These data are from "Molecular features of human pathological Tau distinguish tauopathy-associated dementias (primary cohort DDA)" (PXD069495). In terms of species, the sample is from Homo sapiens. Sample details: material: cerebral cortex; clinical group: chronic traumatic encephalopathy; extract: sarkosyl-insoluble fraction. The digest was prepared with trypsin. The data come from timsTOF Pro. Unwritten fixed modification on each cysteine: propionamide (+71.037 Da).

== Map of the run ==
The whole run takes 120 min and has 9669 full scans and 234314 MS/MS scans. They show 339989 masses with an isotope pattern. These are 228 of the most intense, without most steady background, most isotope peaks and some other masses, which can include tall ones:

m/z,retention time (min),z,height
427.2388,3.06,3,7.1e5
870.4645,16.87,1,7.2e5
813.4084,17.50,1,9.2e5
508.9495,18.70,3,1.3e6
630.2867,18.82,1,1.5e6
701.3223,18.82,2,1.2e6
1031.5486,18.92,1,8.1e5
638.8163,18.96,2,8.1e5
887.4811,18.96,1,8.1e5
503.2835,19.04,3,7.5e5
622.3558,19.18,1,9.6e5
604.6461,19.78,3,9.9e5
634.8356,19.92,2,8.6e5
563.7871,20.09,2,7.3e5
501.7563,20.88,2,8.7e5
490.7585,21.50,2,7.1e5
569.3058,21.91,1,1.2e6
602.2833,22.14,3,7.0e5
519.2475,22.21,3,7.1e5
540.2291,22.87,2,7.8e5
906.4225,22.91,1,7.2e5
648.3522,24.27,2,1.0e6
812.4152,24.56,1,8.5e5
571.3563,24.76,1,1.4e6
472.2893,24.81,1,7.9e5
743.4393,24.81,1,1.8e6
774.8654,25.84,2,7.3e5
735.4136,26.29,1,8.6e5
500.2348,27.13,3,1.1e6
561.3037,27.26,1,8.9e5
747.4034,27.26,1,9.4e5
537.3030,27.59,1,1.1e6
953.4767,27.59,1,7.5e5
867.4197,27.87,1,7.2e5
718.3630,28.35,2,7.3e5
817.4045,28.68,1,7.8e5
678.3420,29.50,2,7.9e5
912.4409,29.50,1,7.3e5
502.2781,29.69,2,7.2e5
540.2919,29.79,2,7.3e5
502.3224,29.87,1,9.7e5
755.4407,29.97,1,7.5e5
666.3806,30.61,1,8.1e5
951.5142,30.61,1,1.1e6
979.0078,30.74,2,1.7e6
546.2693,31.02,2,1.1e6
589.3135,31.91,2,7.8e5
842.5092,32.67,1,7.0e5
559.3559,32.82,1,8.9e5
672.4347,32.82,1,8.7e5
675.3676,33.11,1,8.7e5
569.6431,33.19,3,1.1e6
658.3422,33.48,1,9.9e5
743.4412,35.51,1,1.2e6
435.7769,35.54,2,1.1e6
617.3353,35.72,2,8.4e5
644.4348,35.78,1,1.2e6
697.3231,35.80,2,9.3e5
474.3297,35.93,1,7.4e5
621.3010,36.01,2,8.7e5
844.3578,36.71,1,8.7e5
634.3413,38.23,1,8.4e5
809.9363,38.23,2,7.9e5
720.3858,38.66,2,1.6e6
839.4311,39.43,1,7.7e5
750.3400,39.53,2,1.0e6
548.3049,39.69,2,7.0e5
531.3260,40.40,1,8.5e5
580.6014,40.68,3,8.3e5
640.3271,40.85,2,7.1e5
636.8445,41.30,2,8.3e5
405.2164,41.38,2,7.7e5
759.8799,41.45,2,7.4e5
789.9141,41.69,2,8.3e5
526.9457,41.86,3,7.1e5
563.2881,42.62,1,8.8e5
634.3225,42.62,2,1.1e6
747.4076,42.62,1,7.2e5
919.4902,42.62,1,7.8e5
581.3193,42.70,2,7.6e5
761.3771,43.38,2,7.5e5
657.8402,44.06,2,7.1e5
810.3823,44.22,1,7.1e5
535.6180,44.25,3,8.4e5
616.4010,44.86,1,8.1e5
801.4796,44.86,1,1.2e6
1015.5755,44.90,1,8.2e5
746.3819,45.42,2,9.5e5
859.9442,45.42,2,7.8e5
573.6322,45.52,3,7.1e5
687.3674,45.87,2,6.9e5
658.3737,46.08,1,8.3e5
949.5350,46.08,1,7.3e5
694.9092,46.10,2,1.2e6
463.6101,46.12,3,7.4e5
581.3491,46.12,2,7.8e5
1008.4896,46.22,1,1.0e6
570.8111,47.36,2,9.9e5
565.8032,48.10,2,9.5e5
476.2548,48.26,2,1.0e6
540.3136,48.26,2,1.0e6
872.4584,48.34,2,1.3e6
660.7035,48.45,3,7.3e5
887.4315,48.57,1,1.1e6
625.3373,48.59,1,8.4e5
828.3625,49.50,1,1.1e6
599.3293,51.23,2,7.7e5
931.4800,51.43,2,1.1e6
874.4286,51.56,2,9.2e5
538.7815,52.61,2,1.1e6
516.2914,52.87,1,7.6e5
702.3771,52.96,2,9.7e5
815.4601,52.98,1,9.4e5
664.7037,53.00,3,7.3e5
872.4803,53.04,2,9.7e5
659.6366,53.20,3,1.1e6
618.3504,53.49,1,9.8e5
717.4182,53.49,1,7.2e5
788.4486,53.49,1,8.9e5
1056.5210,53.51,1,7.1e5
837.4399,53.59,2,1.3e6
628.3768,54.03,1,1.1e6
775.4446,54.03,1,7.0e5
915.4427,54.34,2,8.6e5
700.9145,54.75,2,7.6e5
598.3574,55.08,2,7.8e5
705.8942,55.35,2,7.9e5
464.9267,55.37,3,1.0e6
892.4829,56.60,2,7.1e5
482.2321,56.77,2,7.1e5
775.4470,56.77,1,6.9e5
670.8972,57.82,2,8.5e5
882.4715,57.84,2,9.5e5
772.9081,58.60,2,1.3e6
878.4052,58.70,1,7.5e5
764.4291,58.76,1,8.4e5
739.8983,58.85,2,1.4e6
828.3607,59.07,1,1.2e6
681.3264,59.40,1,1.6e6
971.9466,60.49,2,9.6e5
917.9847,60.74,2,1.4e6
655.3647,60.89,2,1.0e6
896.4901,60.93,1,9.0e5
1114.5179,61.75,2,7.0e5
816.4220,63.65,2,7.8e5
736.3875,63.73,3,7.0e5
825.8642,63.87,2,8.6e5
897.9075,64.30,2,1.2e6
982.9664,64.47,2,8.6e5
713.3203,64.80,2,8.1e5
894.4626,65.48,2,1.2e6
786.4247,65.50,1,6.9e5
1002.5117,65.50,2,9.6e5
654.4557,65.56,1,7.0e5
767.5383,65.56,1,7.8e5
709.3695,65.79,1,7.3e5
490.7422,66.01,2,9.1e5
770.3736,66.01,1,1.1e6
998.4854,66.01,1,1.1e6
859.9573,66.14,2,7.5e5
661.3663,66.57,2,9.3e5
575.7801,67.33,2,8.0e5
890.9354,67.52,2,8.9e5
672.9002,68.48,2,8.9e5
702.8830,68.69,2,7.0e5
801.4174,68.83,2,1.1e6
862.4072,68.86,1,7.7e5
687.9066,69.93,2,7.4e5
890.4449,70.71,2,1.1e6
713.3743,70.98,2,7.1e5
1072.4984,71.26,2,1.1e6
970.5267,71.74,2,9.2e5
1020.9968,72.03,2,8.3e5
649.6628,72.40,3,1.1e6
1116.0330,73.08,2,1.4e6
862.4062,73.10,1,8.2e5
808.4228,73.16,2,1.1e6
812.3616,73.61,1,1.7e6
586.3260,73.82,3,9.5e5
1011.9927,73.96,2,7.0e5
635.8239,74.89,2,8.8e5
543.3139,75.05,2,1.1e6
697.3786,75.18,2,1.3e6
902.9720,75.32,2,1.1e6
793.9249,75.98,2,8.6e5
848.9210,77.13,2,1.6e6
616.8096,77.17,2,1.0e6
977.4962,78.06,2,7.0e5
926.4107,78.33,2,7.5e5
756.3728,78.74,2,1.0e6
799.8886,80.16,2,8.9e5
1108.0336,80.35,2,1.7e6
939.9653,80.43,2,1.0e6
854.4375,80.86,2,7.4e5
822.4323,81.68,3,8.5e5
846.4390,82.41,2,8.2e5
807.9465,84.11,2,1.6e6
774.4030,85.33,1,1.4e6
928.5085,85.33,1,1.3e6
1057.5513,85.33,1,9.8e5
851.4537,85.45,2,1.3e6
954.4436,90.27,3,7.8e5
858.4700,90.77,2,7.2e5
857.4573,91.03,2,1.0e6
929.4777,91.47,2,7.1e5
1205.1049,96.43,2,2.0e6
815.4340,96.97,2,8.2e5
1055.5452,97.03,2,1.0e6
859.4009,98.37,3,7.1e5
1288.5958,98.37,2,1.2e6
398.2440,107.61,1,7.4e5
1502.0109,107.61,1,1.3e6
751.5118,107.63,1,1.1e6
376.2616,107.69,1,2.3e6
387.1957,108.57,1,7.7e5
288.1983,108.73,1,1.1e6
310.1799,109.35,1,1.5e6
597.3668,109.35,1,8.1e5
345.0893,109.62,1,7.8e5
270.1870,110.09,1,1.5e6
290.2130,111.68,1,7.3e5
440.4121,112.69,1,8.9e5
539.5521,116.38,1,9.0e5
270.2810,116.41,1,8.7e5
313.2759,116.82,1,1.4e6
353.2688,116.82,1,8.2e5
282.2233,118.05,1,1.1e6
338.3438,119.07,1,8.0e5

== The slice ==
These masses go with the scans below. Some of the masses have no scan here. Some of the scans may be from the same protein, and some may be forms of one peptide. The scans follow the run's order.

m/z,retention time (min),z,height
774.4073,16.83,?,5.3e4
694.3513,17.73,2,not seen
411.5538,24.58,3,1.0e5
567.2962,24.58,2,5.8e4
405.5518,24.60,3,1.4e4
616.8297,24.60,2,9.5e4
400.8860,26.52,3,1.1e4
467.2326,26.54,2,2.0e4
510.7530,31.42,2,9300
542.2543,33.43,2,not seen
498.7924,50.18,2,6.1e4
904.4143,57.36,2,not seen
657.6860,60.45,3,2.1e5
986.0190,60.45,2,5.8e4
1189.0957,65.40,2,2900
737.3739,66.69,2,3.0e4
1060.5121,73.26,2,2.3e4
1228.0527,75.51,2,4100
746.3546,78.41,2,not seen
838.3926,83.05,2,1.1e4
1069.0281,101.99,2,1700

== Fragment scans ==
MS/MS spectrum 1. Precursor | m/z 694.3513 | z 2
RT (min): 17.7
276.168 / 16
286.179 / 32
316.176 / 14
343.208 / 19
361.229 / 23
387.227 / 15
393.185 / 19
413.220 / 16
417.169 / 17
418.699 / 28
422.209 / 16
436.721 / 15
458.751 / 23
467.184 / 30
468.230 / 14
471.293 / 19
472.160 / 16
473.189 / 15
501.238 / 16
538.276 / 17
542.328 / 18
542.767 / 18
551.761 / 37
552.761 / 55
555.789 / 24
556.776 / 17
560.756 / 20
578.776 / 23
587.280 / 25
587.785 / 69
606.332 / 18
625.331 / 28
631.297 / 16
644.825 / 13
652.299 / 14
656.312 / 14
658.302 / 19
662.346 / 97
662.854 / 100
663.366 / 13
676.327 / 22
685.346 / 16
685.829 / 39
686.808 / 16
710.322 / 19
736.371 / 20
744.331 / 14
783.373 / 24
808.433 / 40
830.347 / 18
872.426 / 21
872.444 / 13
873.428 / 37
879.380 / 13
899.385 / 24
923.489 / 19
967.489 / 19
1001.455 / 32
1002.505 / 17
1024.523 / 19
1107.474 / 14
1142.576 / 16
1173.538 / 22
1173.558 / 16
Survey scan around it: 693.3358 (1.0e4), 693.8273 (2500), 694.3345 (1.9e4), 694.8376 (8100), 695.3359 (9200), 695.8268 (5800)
Ranked matches:
* TLATEHEALM(ox)QK (prob. 99%)
Protein: Ras-specific guanine nucleotide-releasing factor 1 (RASGRF1, Q13972)
Fragment matches:
mz,ion
422.209,y3 +M(ox)QK
606.332,y5 +AL
872.426,y7 +HE
436.721,y7^2
1001.455,y8 +E
501.238,y8^2
551.761,y9^2 +T
1173.558,y10 +A
587.280,y10^2
286.179,b3 +TLA
387.227,b4 +T
471.293,y4-CH4SO
542.328,y5-CH4SO
808.433,y7-CH4SO
542.767,y9-H2O^2
578.776,y10-NH3^2
662.346,precursor-CH4SO^2
685.346,precursor-H2O^2
685.829,precursor-NH3^2

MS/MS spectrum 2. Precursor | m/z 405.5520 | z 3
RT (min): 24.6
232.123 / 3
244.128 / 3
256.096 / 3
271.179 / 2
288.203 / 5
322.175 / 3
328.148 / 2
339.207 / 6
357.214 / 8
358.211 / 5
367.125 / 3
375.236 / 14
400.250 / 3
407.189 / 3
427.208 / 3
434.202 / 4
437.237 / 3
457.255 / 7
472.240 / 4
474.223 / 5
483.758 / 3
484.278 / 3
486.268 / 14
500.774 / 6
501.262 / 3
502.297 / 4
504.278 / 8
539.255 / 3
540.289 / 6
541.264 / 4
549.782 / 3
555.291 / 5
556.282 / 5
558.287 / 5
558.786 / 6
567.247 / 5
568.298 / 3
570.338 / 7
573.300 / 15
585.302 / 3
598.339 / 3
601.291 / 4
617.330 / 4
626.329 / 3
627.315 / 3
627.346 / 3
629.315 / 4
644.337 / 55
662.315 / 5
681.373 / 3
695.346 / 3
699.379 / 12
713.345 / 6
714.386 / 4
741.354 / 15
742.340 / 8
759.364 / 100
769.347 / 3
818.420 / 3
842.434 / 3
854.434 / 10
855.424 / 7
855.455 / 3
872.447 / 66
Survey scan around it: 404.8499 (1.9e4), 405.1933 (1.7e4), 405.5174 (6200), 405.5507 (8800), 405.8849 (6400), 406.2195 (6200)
Ranked matches:
* VDKLDAS(-h2o)ESLR (prob. 80%)
* VDKLDASE(-h2o)SLR (prob. 10%)
Protein: Clathrin heavy chain 1 (CLTC, Q00610)
Fragment matches (best match):
mz,ion
288.203,y2 +LR
375.236,y3 +S
504.278,y4 +E
573.300,y5 +S(-h2o)
644.337,y6 +A
759.364,y7 +D
872.447,y8 +L
500.774,y9^2 +K
558.287,y10^2 +D
271.179,y2-NH3
358.211,y3-NH3
486.268,y4-H2O
244.128,y4-NH3^2
555.291,y5-H2O
626.329,y6-H2O
627.315,y6-NH3
741.354,y7-H2O
742.340,y7-NH3
854.434,y8-H2O
855.424,y8-NH3
357.214,internal DKL
472.240,internal DKLD
558.786,y10^2+i

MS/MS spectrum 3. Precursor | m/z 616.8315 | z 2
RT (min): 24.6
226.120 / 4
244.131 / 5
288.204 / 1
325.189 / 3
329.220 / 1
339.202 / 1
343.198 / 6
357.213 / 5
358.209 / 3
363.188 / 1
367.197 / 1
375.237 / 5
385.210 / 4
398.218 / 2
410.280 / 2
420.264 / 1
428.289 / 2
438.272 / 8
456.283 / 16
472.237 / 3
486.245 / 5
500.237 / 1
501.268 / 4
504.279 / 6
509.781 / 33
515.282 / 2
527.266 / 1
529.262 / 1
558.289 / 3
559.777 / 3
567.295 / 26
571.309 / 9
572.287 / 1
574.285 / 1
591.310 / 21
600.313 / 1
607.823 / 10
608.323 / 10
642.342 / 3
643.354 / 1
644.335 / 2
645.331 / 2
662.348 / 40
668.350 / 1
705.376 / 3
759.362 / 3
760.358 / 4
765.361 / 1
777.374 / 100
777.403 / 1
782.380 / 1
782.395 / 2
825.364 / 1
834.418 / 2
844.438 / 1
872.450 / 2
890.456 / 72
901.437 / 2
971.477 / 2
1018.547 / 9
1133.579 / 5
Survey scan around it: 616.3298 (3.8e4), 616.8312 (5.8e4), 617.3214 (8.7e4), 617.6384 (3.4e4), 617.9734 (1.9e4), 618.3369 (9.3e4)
Ranked matches:
* VDKLDASESLR (prob. 99%)
Protein: Clathrin heavy chain 1 (CLTC, Q00610)
Fragment matches:
mz,ion
288.204,y2 +LR
375.237,y3 +S
504.279,y4 +E
591.310,y5 +S
662.348,y6 +A
777.374,y7 +D
890.456,y8 +L
1018.547,y9 +K
509.781,y9^2
1133.579,y10 +D
567.295,y10^2
343.198,b3 +VDK
456.283,b4 +L
571.309,b5 +D
642.342,b6 +A
358.209,y3-NH3
574.285,y5-NH3
644.335,y6-H2O
759.362,y7-H2O
872.450,y8-H2O
501.268,y9-NH3^2
558.289,y10-H2O^2
325.189,b3-H2O
438.272,b4-H2O
428.289,a4
607.823,precursor-H2O^2
244.131,internal DK
357.213,internal DKL
472.237,internal DKLD
608.323,precursor-H2O^2+i
Another precursor seems to contribute: IFHELTQTDK, 2+, precursor 616.32. Ions: y3 363.188, b3 398.218, b4 527.266, y6 705.376, y7 834.418, y8 971.477

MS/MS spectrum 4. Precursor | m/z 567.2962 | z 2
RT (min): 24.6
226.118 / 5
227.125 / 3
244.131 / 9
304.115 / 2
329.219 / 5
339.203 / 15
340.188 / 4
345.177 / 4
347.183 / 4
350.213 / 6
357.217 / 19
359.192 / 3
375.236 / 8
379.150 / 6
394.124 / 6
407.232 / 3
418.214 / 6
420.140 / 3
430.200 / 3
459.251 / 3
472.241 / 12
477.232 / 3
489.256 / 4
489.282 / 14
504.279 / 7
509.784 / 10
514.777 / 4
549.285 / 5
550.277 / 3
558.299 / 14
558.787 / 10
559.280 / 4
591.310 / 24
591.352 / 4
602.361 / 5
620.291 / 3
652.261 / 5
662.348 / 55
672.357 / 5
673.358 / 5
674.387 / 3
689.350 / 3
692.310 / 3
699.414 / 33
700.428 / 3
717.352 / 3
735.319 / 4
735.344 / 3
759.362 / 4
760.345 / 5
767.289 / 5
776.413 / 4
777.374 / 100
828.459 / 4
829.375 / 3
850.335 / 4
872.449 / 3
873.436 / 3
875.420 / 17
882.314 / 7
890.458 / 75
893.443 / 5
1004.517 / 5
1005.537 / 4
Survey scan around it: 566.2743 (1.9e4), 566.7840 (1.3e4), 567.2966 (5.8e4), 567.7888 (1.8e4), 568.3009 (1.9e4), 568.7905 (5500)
Relative to scan 3, the neutral mass is about 99.07 Da lighter. Shared peaks include scan 3's y3, y4, y5, y6, y7, y8 and y9^2. Moved by the same mass: that scan's b3 to 244.131 (b2 here), b4 to 357.217 (b3 here), b5 to 472.241 (b4 here).
Ranked matches:
* DKLDASESLR (prob. 99%)
Protein: Clathrin heavy chain 1 (CLTC, Q00610)
Fragment matches:
mz,ion
375.236,y3 +SLR
504.279,y4 +E
591.310,y5 +S
662.348,y6 +A
777.374,y7 +D
890.458,y8 +L
509.784,y9^2 +K
244.131,b2 +DK
357.217,b3 +L
472.241,b4 +D
759.362,b7 +ASE
760.345,y7-NH3
872.449,y8-H2O
873.436,y8-NH3
226.118,b2-H2O
339.203,b3-H2O
340.188,b3-NH3
329.219,a3
558.787,precursor-NH3^2
304.115,internal SES

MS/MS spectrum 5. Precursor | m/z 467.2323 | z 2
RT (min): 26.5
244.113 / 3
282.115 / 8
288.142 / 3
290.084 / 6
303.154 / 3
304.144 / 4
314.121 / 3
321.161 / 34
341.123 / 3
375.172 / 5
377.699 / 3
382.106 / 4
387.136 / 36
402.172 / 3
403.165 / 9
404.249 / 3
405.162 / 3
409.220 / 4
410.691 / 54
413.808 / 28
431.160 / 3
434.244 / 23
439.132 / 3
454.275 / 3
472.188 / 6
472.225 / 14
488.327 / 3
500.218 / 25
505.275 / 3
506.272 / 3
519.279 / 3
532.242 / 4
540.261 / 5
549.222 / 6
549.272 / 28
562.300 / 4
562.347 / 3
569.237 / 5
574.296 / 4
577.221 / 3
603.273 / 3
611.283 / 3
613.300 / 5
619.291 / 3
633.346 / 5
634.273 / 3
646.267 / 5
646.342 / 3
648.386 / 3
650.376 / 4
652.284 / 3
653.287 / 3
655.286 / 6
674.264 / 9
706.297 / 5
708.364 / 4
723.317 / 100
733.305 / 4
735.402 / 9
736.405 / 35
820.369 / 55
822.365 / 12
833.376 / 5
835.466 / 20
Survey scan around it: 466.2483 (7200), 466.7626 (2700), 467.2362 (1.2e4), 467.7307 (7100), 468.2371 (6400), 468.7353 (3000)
Ranked matches:
* LPCDICK (prob. 99%)
Protein: Prosaposin (PSAP, P07602)
Fragment matches:
mz,ion
321.161,y2 +CK
434.244,y3 +I
549.272,y4 +D
723.317,y5 +C
820.369,y6 +P
410.691,y6^2
500.218,b4
613.300,b5 +I
532.242,y4-NH3
706.297,y5-NH3
402.172,y6-NH3^2
472.225,a4
387.136,internal PCD
403.165,internal CDI
674.264,internal PCDIC

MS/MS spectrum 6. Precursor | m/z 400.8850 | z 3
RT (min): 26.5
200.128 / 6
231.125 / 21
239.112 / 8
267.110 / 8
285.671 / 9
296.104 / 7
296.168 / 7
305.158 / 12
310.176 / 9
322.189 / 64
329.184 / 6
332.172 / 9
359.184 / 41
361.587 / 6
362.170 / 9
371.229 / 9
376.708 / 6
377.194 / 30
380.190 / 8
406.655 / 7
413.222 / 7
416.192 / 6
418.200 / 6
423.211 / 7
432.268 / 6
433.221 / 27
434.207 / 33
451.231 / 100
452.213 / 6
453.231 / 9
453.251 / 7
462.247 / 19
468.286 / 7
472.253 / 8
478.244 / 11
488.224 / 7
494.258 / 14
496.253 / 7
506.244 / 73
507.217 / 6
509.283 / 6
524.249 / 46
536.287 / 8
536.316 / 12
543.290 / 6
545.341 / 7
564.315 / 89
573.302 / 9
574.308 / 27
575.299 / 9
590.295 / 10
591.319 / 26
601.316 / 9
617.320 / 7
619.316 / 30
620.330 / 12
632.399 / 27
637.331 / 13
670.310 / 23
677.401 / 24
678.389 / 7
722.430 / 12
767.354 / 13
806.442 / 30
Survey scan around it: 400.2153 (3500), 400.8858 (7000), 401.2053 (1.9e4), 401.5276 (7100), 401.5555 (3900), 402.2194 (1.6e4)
Ranked matches:
* EKHELIEFR (prob. 99%)
Protein: Clathrin heavy chain 1 (CLTC, Q00610)
Fragment matches:
mz,ion
322.189,y2 +FR
451.231,y3 +E
564.315,y4 +I
677.401,y5 +L
806.442,y6 +E
472.253,y7^2 +H
524.249,b4
637.331,b5 +L
305.158,y2-NH3
433.221,y3-H2O
434.207,y3-NH3
377.194,b3-H2O
507.217,b4-NH3
619.316,b5-H2O
496.253,a4
239.112,internal HE-CO
267.110,internal HE

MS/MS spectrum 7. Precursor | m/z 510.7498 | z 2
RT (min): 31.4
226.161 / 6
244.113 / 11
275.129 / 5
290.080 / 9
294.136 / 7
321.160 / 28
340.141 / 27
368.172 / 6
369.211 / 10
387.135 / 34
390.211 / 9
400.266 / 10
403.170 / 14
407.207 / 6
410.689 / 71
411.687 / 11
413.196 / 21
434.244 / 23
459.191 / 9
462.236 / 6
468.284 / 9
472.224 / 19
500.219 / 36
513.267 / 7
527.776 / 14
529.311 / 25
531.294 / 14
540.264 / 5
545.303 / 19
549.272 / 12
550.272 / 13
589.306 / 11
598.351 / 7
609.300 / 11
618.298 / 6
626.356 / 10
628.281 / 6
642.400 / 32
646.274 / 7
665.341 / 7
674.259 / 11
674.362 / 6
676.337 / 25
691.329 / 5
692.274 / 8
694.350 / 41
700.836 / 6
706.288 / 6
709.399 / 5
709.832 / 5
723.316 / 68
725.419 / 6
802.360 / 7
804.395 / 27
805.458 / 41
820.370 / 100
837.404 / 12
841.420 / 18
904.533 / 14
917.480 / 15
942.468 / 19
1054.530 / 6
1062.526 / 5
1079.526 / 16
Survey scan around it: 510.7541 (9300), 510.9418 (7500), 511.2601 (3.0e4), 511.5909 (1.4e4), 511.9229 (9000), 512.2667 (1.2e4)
Relative to scan 5, this peptide measures about 87.03 Da heavier. The peaks in common include that scan's y2, y3, y4, y5, y6 and y6^2.
Ranked matches:
* SLPCDICK (prob. 99%)
Protein: Prosaposin (PSAP, P07602)
Fragment matches:
mz,ion
321.160,y2 +CK
434.244,y3 +I
549.272,y4 +D
723.316,y5 +C
820.370,y6 +P
410.689,y6^2
472.224,b4
706.288,y5-NH3
802.360,y6-H2O
387.135,internal PCD
500.219,internal LPCD

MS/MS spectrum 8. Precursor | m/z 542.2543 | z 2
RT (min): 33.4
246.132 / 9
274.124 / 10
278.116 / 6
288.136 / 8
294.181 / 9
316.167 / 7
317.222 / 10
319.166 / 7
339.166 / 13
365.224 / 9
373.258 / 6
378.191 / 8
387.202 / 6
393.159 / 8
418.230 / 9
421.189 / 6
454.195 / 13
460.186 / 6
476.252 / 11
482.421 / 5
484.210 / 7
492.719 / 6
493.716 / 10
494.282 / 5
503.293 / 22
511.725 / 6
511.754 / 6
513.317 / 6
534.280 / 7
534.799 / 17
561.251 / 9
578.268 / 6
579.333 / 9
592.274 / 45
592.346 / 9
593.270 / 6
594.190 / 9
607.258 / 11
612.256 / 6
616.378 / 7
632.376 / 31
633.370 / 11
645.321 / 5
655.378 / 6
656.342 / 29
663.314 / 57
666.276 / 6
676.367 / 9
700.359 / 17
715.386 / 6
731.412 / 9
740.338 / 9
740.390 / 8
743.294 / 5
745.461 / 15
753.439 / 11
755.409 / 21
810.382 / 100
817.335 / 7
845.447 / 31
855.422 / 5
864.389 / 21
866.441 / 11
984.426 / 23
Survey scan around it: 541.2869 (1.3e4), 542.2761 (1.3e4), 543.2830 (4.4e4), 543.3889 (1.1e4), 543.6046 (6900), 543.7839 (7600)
Ranked matches:
* VCFACVDGK (prob. 99%)
Protein: Clathrin heavy chain 1 (CLTC, Q00610)
Fragment matches:
mz,ion
319.166,y3 +DGK
418.230,y4 +V
592.274,y5 +C
663.314,y6 +A
810.382,y7 +F
984.426,y8 +C
492.719,y8^2
274.124,b2 +VC
421.189,b3 +F
666.276,b5 +AC
484.210,y8-NH3^2
246.132,a2
393.159,internal CFA
460.186,internal ACVD

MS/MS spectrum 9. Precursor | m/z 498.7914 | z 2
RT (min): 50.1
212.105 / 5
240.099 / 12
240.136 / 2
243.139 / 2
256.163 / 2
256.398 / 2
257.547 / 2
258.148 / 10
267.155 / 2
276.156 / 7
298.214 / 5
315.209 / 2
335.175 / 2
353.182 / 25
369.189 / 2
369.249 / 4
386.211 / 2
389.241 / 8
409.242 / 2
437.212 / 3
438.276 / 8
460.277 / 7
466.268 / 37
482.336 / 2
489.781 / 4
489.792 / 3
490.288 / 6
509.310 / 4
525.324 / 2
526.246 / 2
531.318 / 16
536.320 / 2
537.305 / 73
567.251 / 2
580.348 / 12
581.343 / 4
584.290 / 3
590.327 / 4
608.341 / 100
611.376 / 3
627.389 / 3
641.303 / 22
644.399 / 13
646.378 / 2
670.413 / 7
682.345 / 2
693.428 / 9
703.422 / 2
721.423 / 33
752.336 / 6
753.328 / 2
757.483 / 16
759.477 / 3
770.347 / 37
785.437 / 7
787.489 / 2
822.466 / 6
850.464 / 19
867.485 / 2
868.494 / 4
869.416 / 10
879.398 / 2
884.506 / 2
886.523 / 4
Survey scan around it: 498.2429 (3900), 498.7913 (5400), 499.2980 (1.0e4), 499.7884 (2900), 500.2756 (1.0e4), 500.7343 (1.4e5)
Ranked matches:
* QE(-h2o)ILAALEK (prob. 80%)
* other (prob. 20%)
Protein: Prosaposin (PSAP, P07602), if the peptide is right
Fragment matches:
mz,ion
276.156,y2 +EK
389.241,y3 +L
460.277,y4 +A
531.318,y5 +A
644.399,y6 +L
757.483,y7 +I
240.099,b2 +QE(-h2o)
353.182,b3 +I
466.268,b4 +L
537.305,b5 +A
608.341,b6 +A
721.423,b7 +L
850.464,b8 +E
258.148,y2-H2O
335.175,b3-H2O
590.327,b6-H2O
212.105,a2
509.310,a5
580.348,a6
693.428,a7
489.781,precursor-H2O^2
298.214,internal ILA
369.249,internal ILAA
409.242,internal E(-h2o)ILA

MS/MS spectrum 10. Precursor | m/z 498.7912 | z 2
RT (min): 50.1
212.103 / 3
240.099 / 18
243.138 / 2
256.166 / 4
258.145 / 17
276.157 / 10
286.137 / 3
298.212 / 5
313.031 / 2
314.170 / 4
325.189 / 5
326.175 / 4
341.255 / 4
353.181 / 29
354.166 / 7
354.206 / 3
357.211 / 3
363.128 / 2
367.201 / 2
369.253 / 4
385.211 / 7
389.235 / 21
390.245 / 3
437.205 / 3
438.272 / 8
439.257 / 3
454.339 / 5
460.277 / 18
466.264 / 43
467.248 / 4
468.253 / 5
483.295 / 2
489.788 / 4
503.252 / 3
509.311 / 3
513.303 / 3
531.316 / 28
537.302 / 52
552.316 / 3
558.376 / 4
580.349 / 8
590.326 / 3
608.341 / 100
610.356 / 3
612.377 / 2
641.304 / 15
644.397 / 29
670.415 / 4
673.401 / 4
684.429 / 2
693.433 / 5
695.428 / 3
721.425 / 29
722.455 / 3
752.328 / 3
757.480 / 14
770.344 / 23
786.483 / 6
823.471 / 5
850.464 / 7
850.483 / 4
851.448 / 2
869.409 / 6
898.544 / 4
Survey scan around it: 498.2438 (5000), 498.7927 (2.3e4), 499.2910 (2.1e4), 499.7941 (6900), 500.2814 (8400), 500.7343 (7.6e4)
Ranked matches:
* QE(-h2o)ILAALEK (prob. 90%)
Protein: Prosaposin (PSAP, P07602)
Fragment matches:
mz,ion
276.157,y2 +EK
389.235,y3 +L
460.277,y4 +A
531.316,y5 +A
644.397,y6 +L
757.480,y7 +I
240.099,b2 +QE(-h2o)
353.181,b3 +I
466.264,b4 +L
537.302,b5 +A
608.341,b6 +A
721.425,b7 +L
850.464,b8 +E
258.145,y2-H2O
513.303,y5-H2O
590.326,b6-H2O
212.103,a2
325.189,a3
438.272,a4
509.311,a5
580.349,a6
693.433,a7
489.788,precursor-H2O^2
256.166,internal LAA
298.212,internal ILA
314.170,internal ALE
385.211,internal AALE

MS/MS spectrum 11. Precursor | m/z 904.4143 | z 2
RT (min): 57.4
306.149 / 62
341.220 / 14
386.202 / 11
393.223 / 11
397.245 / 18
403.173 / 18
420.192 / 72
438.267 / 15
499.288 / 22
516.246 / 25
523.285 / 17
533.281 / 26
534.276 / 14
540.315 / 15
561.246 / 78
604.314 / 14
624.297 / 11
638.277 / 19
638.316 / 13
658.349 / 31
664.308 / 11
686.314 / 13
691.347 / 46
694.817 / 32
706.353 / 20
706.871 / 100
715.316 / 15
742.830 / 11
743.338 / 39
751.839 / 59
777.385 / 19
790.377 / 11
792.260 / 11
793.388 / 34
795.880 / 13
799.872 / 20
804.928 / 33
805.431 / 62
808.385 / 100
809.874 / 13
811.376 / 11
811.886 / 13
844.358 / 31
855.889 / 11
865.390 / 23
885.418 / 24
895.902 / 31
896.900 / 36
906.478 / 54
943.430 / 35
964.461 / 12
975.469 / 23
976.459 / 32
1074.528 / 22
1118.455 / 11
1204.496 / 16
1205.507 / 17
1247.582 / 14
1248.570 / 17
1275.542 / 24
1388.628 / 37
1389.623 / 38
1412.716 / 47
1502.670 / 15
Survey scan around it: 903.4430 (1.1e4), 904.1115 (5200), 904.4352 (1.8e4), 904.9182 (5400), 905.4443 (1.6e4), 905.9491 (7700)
Ranked matches:
* GEMSRPGEVCSALNLC (prob. 99%)
Protein: Prosaposin (PSAP, P07602)
Fragment matches:
mz,ion
306.149,y2 +LC
420.192,y3 +N
533.281,y4 +L
604.314,y5 +A
691.347,y6 +S
865.390,y7 +C
964.461,y8 +V
1247.582,y11 +PGE
811.376,y14^2 +MSR
561.246,b5
715.316,b7 +PG
844.358,b8 +E
943.430,b9 +V
1204.496,b11 +CS
1275.542,b12 +A
638.277,b12^2
1388.628,b13 +L
694.817,b13^2
1502.670,b14 +N
751.839,b14^2
808.385,b15^2 +L
516.246,y4-NH3
686.314,b13-NH3^2
742.830,b14-H2O^2
743.338,b14-NH3^2
799.872,b15-NH3^2
895.902,precursor-NH3^2
341.220,internal LNL
386.202,internal SALN
1205.507,b11+i
1389.623,b13+i

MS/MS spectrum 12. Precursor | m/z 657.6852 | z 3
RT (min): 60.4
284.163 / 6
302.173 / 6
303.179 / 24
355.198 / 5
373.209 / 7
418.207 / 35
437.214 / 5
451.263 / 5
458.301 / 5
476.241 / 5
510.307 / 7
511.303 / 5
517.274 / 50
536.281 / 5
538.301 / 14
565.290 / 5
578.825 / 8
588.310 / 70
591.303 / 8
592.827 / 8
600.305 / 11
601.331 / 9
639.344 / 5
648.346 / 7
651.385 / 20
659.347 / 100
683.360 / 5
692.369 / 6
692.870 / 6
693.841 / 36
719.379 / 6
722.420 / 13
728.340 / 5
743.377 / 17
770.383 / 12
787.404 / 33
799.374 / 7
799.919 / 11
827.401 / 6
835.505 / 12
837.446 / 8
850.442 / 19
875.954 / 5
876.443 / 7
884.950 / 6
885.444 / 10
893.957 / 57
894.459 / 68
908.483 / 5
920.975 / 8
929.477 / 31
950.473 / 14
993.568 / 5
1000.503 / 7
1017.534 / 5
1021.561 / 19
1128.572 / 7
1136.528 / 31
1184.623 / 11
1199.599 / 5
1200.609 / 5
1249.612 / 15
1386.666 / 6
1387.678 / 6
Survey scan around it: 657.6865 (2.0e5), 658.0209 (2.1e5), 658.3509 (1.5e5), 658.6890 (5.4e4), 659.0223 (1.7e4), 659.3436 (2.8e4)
Ranked matches:
* LASTLVHLGEYQAAVDGAR (prob. 99%)
Protein: Clathrin heavy chain 1 (CLTC, Q00610)
Fragment matches:
mz,ion
303.179,y3 +GAR
418.207,y4 +D
517.274,y5 +V
588.310,y6 +A
659.347,y7 +A
787.404,y8 +Q
950.473,y9 +Y
1136.528,y11 +GE
1249.612,y12 +L
1386.666,y13 +H
693.841,y13^2
743.377,y14^2 +V
799.919,y15^2 +L
850.442,y16^2 +T
893.957,y17^2 +S
929.477,y18^2 +A
373.209,b4
722.420,b7 +LVH
835.505,b8 +L
1021.561,b10 +GE
1184.623,b11 +Y
692.369,b13^2 +QA
770.383,y8-NH3
884.950,y17-H2O^2
885.444,y17-NH3^2
355.198,b4-H2O
683.360,b13-H2O^2
719.379,b14-NH3^2
993.568,a10
284.163,internal STL-H2O
302.173,internal STL
437.214,internal HLGE
451.263,internal TLVH
692.870,b13^2+i
894.459,y17^2+i
1387.678,y13+i

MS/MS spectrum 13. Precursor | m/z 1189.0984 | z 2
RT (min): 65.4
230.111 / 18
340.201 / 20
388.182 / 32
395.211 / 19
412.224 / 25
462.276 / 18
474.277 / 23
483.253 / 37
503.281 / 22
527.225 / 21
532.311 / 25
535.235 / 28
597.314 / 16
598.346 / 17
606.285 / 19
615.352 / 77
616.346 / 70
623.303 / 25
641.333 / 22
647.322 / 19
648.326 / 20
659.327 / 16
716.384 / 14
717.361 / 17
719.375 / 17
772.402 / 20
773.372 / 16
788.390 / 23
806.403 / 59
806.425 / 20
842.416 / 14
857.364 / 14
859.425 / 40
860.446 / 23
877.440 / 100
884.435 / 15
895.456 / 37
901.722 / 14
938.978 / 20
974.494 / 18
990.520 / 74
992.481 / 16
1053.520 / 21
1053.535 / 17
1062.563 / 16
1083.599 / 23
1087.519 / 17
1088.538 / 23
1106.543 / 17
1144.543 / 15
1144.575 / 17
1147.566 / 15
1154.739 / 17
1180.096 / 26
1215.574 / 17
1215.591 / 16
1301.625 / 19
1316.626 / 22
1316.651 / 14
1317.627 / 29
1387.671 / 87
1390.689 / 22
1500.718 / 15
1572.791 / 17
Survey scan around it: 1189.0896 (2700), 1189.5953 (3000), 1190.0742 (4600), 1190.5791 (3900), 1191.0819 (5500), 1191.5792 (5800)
Ranked matches:
* SALSAASAFAIATAGANEGTPNKEK (prob. 99%)
Protein: Ras-specific guanine nucleotide-releasing factor 1 (RASGRF1, Q13972)
Fragment matches:
mz,ion
615.352,y5
716.384,y6 +T
1087.519,y10
1144.575,y11 +G
1215.591,y12 +A
1316.651,y13 +T
1387.671,y14 +A
895.456,y18^2
938.978,y19^2 +S
974.494,y20^2 +A
1053.520,y22^2 +SA
659.327,b8
806.403,b9 +F
877.440,b10 +A
990.520,b11 +I
884.435,y8-H2O
412.224,b5-H2O
483.253,b6-H2O
641.333,b8-H2O
788.390,b9-H2O
859.425,b10-H2O
1180.096,precursor-H2O^2
230.111,internal SAA

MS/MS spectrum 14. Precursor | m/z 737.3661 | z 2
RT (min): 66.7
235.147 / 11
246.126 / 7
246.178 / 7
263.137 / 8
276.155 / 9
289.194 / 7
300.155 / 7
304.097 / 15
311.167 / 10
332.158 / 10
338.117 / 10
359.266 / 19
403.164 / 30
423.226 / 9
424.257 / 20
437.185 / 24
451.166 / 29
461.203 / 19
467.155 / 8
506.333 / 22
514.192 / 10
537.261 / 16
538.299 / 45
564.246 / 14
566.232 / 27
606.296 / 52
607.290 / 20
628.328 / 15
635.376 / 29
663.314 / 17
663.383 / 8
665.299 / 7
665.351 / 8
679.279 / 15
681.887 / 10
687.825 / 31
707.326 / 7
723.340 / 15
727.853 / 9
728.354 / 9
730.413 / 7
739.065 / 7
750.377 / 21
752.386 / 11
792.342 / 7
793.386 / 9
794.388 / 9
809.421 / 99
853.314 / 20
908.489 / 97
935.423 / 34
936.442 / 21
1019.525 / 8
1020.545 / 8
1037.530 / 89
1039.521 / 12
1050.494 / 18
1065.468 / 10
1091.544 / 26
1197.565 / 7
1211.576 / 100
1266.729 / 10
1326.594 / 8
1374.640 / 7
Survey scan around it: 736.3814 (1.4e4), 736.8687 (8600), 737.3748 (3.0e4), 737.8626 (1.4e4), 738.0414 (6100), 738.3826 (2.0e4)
Ranked matches:
* VYCEVCEFLVK (prob. 99%)
Protein: Prosaposin (PSAP, P07602)
Fragment matches:
mz,ion
246.178,y2 +VK
359.266,y3 +L
506.333,y4 +F
635.376,y5 +E
809.421,y6 +C
908.489,y7 +V
1037.530,y8 +E
1211.576,y9 +C
606.296,y9^2
1374.640,y10 +Y
687.825,y10^2
263.137,b2 +VY
437.185,b3 +C
566.232,b4 +E
665.299,b5 +V
1019.525,y8-H2O
235.147,a2
728.354,precursor-H2O^2
304.097,internal CE
338.117,internal YC
403.164,internal CEV
451.166,internal CEF
467.155,internal YCE
564.246,internal CEFL

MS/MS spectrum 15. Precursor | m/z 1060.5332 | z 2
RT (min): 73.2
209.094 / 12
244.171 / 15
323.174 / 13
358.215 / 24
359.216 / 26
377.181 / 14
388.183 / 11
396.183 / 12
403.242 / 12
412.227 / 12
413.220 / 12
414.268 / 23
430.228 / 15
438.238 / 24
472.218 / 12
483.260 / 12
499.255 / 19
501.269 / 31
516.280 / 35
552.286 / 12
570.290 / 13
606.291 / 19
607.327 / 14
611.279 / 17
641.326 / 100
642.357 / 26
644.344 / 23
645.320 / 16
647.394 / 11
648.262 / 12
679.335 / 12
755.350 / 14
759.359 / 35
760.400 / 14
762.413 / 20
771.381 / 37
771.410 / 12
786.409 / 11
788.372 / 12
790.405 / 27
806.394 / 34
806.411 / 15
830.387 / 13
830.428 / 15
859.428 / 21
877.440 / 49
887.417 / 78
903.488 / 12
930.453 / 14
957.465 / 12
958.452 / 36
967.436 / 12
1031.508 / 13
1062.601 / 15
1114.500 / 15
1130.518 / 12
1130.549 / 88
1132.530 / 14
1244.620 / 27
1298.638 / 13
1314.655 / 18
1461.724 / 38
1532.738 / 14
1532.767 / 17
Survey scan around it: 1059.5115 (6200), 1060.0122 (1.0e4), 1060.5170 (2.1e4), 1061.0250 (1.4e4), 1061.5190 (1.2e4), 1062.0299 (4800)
Against scan 13, the neutral mass is about 257.13 Da lighter. Recurring here: scan 13's b9 and b10. Shifted by that mass: that scan's y5 to 358.215 (y3 here), y10 to 830.387 (y8 here), y12 to 958.452 (y10 here), y14 to 1130.549 (y12 here).
Ranked matches:
* SALSAASAFAIATAGANEGTPNK (prob. 99%)
Protein: Ras-specific guanine nucleotide-releasing factor 1 (RASGRF1, Q13972)
Fragment matches:
mz,ion
358.215,y3 +PNK
516.280,y5 +GT
645.320,y6 +E
759.359,y7 +N
830.387,y8 +A
887.417,y9 +G
958.452,y10 +A
1130.549,y12 +AT
1314.655,y14 +AI
1461.724,y15 +F
1532.767,y16 +A
430.228,b5
501.269,b6 +A
806.411,b9 +SAF
877.440,b10 +A
499.255,y5-NH3
412.227,b5-H2O
483.260,b6-H2O
570.290,b7-H2O
641.326,b8-H2O
859.428,b10-H2O
377.181,internal ASAF

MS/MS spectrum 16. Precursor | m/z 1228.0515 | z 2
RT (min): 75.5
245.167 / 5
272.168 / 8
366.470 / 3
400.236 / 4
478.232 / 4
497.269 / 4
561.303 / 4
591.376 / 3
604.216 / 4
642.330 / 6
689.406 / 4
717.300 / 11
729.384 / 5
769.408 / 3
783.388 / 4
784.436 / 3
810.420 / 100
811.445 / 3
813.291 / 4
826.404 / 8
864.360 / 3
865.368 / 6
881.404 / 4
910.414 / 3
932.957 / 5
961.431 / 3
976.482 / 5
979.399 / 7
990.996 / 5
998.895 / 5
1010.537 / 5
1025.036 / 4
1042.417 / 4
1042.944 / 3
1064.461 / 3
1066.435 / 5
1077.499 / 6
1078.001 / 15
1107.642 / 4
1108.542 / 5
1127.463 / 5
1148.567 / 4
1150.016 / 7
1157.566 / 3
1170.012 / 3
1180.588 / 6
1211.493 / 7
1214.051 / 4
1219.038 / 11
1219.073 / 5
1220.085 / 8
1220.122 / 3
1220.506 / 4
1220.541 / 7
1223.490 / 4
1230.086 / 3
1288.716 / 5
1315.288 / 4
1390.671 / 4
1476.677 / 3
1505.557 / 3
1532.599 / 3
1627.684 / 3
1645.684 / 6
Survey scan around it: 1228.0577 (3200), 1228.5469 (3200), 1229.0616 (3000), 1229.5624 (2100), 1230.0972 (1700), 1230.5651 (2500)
Ranked matches:
* WDCQLFDSYSESLPANQQPR (prob. 99%)
Protein: RalBP1-associated Eps domain-containing protein 2 (REPS2, Q8NFH8)
Fragment matches:
mz,ion
272.168,y2 +PR
400.236,y3 +Q
642.330,y5 +NQ
810.420,y7 +PA
1010.537,y9 +SL
1077.499,y18^2
604.216,b4
717.300,b5 +L
864.360,b6 +F
979.399,b7 +D
1066.435,b8 +S
1532.599,b12
1645.684,b13 +L
1211.493,b9-H2O
1627.684,b13-H2O
1219.038,precursor-H2O^2
1078.001,y18^2+i

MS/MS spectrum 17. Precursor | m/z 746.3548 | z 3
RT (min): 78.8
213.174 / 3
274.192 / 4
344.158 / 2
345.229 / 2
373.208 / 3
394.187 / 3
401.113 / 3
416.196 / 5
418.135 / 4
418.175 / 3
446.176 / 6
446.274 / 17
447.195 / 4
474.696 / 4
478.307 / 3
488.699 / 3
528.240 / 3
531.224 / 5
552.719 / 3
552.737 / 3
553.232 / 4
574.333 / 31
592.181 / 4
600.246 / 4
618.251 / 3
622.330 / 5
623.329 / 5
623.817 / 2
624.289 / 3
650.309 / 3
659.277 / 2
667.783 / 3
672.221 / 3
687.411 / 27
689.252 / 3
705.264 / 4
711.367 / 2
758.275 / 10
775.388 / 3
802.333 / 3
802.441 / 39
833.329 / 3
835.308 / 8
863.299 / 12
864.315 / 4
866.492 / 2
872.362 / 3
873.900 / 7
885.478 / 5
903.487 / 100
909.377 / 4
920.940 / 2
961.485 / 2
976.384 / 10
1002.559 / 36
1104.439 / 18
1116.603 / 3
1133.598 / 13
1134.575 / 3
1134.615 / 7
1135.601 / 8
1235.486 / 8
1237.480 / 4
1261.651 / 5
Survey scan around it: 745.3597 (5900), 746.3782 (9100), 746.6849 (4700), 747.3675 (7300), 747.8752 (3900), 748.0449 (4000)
Ranked matches:
* GDVCQDCIQMVTDIQTAVR (prob. 99%)
Protein: Prosaposin (PSAP, P07602)
Fragment matches:
mz,ion
274.192,y2 +VR
345.229,y3 +A
446.274,y4 +T
574.333,y5 +Q
687.411,y6 +I
802.441,y7 +D
903.487,y8 +T
1002.559,y9 +V
1133.598,y10 +M
1261.651,y11 +Q
446.176,b4
689.252,b6 +QD
863.299,b7 +C
976.384,b8 +I
1104.439,b9 +Q
1235.486,b10 +M
885.478,y8-H2O
622.330,y11-H2O^2
672.221,b6-NH3
418.175,a4
835.308,a7
416.196,internal CIQ
531.224,internal QDCI
592.181,internal CQDC

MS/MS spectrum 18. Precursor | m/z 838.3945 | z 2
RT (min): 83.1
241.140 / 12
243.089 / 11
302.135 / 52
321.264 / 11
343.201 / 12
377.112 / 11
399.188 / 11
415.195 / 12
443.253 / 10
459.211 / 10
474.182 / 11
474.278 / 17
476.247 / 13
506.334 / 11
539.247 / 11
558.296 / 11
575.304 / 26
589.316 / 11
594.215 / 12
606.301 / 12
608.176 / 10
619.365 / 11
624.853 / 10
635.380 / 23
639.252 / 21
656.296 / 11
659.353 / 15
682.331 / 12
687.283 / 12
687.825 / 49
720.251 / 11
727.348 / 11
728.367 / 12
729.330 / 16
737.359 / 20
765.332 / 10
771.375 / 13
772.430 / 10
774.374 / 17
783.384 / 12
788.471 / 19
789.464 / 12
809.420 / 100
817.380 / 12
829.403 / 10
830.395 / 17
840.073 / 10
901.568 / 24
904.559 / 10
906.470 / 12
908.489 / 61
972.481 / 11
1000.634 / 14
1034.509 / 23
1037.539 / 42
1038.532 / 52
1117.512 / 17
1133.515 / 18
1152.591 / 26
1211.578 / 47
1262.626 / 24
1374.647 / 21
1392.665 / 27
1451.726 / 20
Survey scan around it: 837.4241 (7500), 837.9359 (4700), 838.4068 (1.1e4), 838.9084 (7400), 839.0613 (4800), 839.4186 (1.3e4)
Against scan 14, this peptide measures about 202.06 Da heavier. Recurring here: that scan's y5, y6, y7, y8, y9, y9^2, y10 and y10^2. Moved by the same mass: that scan's b3 to 639.252 (b5 here).
Ranked matches:
* SDVYCEVCEFLVK (prob. 99%)
Protein: Prosaposin (PSAP, P07602)
Fragment matches:
mz,ion
506.334,y4
635.380,y5 +E
809.420,y6 +C
908.489,y7 +V
1037.539,y8 +E
1211.578,y9 +C
606.301,y9^2
1374.647,y10 +Y
687.825,y10^2
737.359,y11^2 +V
302.135,b3 +SDV
639.252,b5 +YC
728.367,y11-H2O^2

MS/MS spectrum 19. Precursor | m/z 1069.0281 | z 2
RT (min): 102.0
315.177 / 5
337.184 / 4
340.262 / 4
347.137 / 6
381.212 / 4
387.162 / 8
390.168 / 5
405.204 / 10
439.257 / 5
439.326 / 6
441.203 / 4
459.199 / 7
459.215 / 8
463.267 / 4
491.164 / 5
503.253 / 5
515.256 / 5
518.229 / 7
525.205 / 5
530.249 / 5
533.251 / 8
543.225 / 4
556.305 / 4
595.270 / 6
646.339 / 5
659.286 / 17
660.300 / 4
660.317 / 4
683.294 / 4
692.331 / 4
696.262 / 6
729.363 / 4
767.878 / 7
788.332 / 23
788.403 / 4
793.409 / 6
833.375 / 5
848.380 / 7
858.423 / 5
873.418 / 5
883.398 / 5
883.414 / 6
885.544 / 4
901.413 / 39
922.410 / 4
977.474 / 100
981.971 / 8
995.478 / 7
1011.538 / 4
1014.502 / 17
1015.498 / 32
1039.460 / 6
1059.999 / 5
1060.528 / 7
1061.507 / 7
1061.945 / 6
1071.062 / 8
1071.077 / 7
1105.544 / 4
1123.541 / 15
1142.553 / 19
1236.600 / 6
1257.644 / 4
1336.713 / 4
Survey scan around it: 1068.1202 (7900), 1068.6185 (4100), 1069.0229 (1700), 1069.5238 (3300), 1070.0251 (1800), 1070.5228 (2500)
Ranked matches:
* DTELAEELLQW(ox)FLQEEK (prob. 90%)
Protein: Clathrin heavy chain 1 (CLTC, Q00610)
Fragment matches:
mz,ion
405.204,y3 +EEK
533.251,y4 +Q
646.339,y5 +L
793.409,y6 +F
995.478,y7 +W(ox)
1123.541,y8 +Q
459.215,b4
530.249,b5 +A
659.286,b6 +E
788.332,b7 +E
901.413,b8 +L
1014.502,b9 +L
1142.553,b10 +Q
515.256,y4-H2O
977.474,y7-H2O
1105.544,y8-H2O
441.203,b4-H2O
883.398,b8-H2O
873.418,a8
1059.999,precursor-H2O^2

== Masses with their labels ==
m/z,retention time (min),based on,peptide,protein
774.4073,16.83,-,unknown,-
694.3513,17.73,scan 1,TLATEHEALM(ox)QK,RASGRF1
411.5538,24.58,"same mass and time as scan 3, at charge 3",VDKLDASESLR,CLTC
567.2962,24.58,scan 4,DKLDASESLR,CLTC
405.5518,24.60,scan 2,VDKLDAS(-h2o)ESLR (site uncertain),CLTC
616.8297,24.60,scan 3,VDKLDASESLR,CLTC
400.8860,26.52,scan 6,EKHELIEFR,CLTC
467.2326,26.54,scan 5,LPCDICK,PSAP
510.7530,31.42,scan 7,SLPCDICK,PSAP
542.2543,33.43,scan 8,VCFACVDGK,CLTC
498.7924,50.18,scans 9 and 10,QE(-h2o)ILAALEK,PSAP
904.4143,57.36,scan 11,GEMSRPGEVCSALNLC,PSAP
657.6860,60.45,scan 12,LASTLVHLGEYQAAVDGAR,CLTC
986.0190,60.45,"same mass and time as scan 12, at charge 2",LASTLVHLGEYQAAVDGAR,CLTC
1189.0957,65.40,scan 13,SALSAASAFAIATAGANEGTPNKEK,RASGRF1
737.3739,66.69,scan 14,VYCEVCEFLVK,PSAP
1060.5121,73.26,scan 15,SALSAASAFAIATAGANEGTPNK,RASGRF1
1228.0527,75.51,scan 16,WDCQLFDSYSESLPANQQPR,REPS2
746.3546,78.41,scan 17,GDVCQDCIQMVTDIQTAVR,PSAP
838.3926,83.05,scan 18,SDVYCEVCEFLVK,PSAP
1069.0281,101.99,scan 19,DTELAEELLQW(ox)FLQEEK,CLTC

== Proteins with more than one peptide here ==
- Scans 1, 13 and 15: 3 peptides of Ras-specific guanine nucleotide-releasing factor 1 (RASGRF1, Q13972). These scans cover residues 131-142 and 898-922 of its 1273 residues.
- Scans 2, 3, 4, 6, 8, 12 and 19: 6 peptides of Clathrin heavy chain 1 (CLTC, Q00610). These scans cover residues 1227-1245, 1256-1264, 1500-1508, 1546-1562 and 1610-1620 of its 1675 residues.
- Scans 5, 7, 10, 11, 14, 17 and 18: 7 peptides of Prosaposin (PSAP, P07602). These scans cover residues 60-67, 123-138, 195-213, 311-323 and 430-438 of its 524 residues. Scan 9 may belong here too.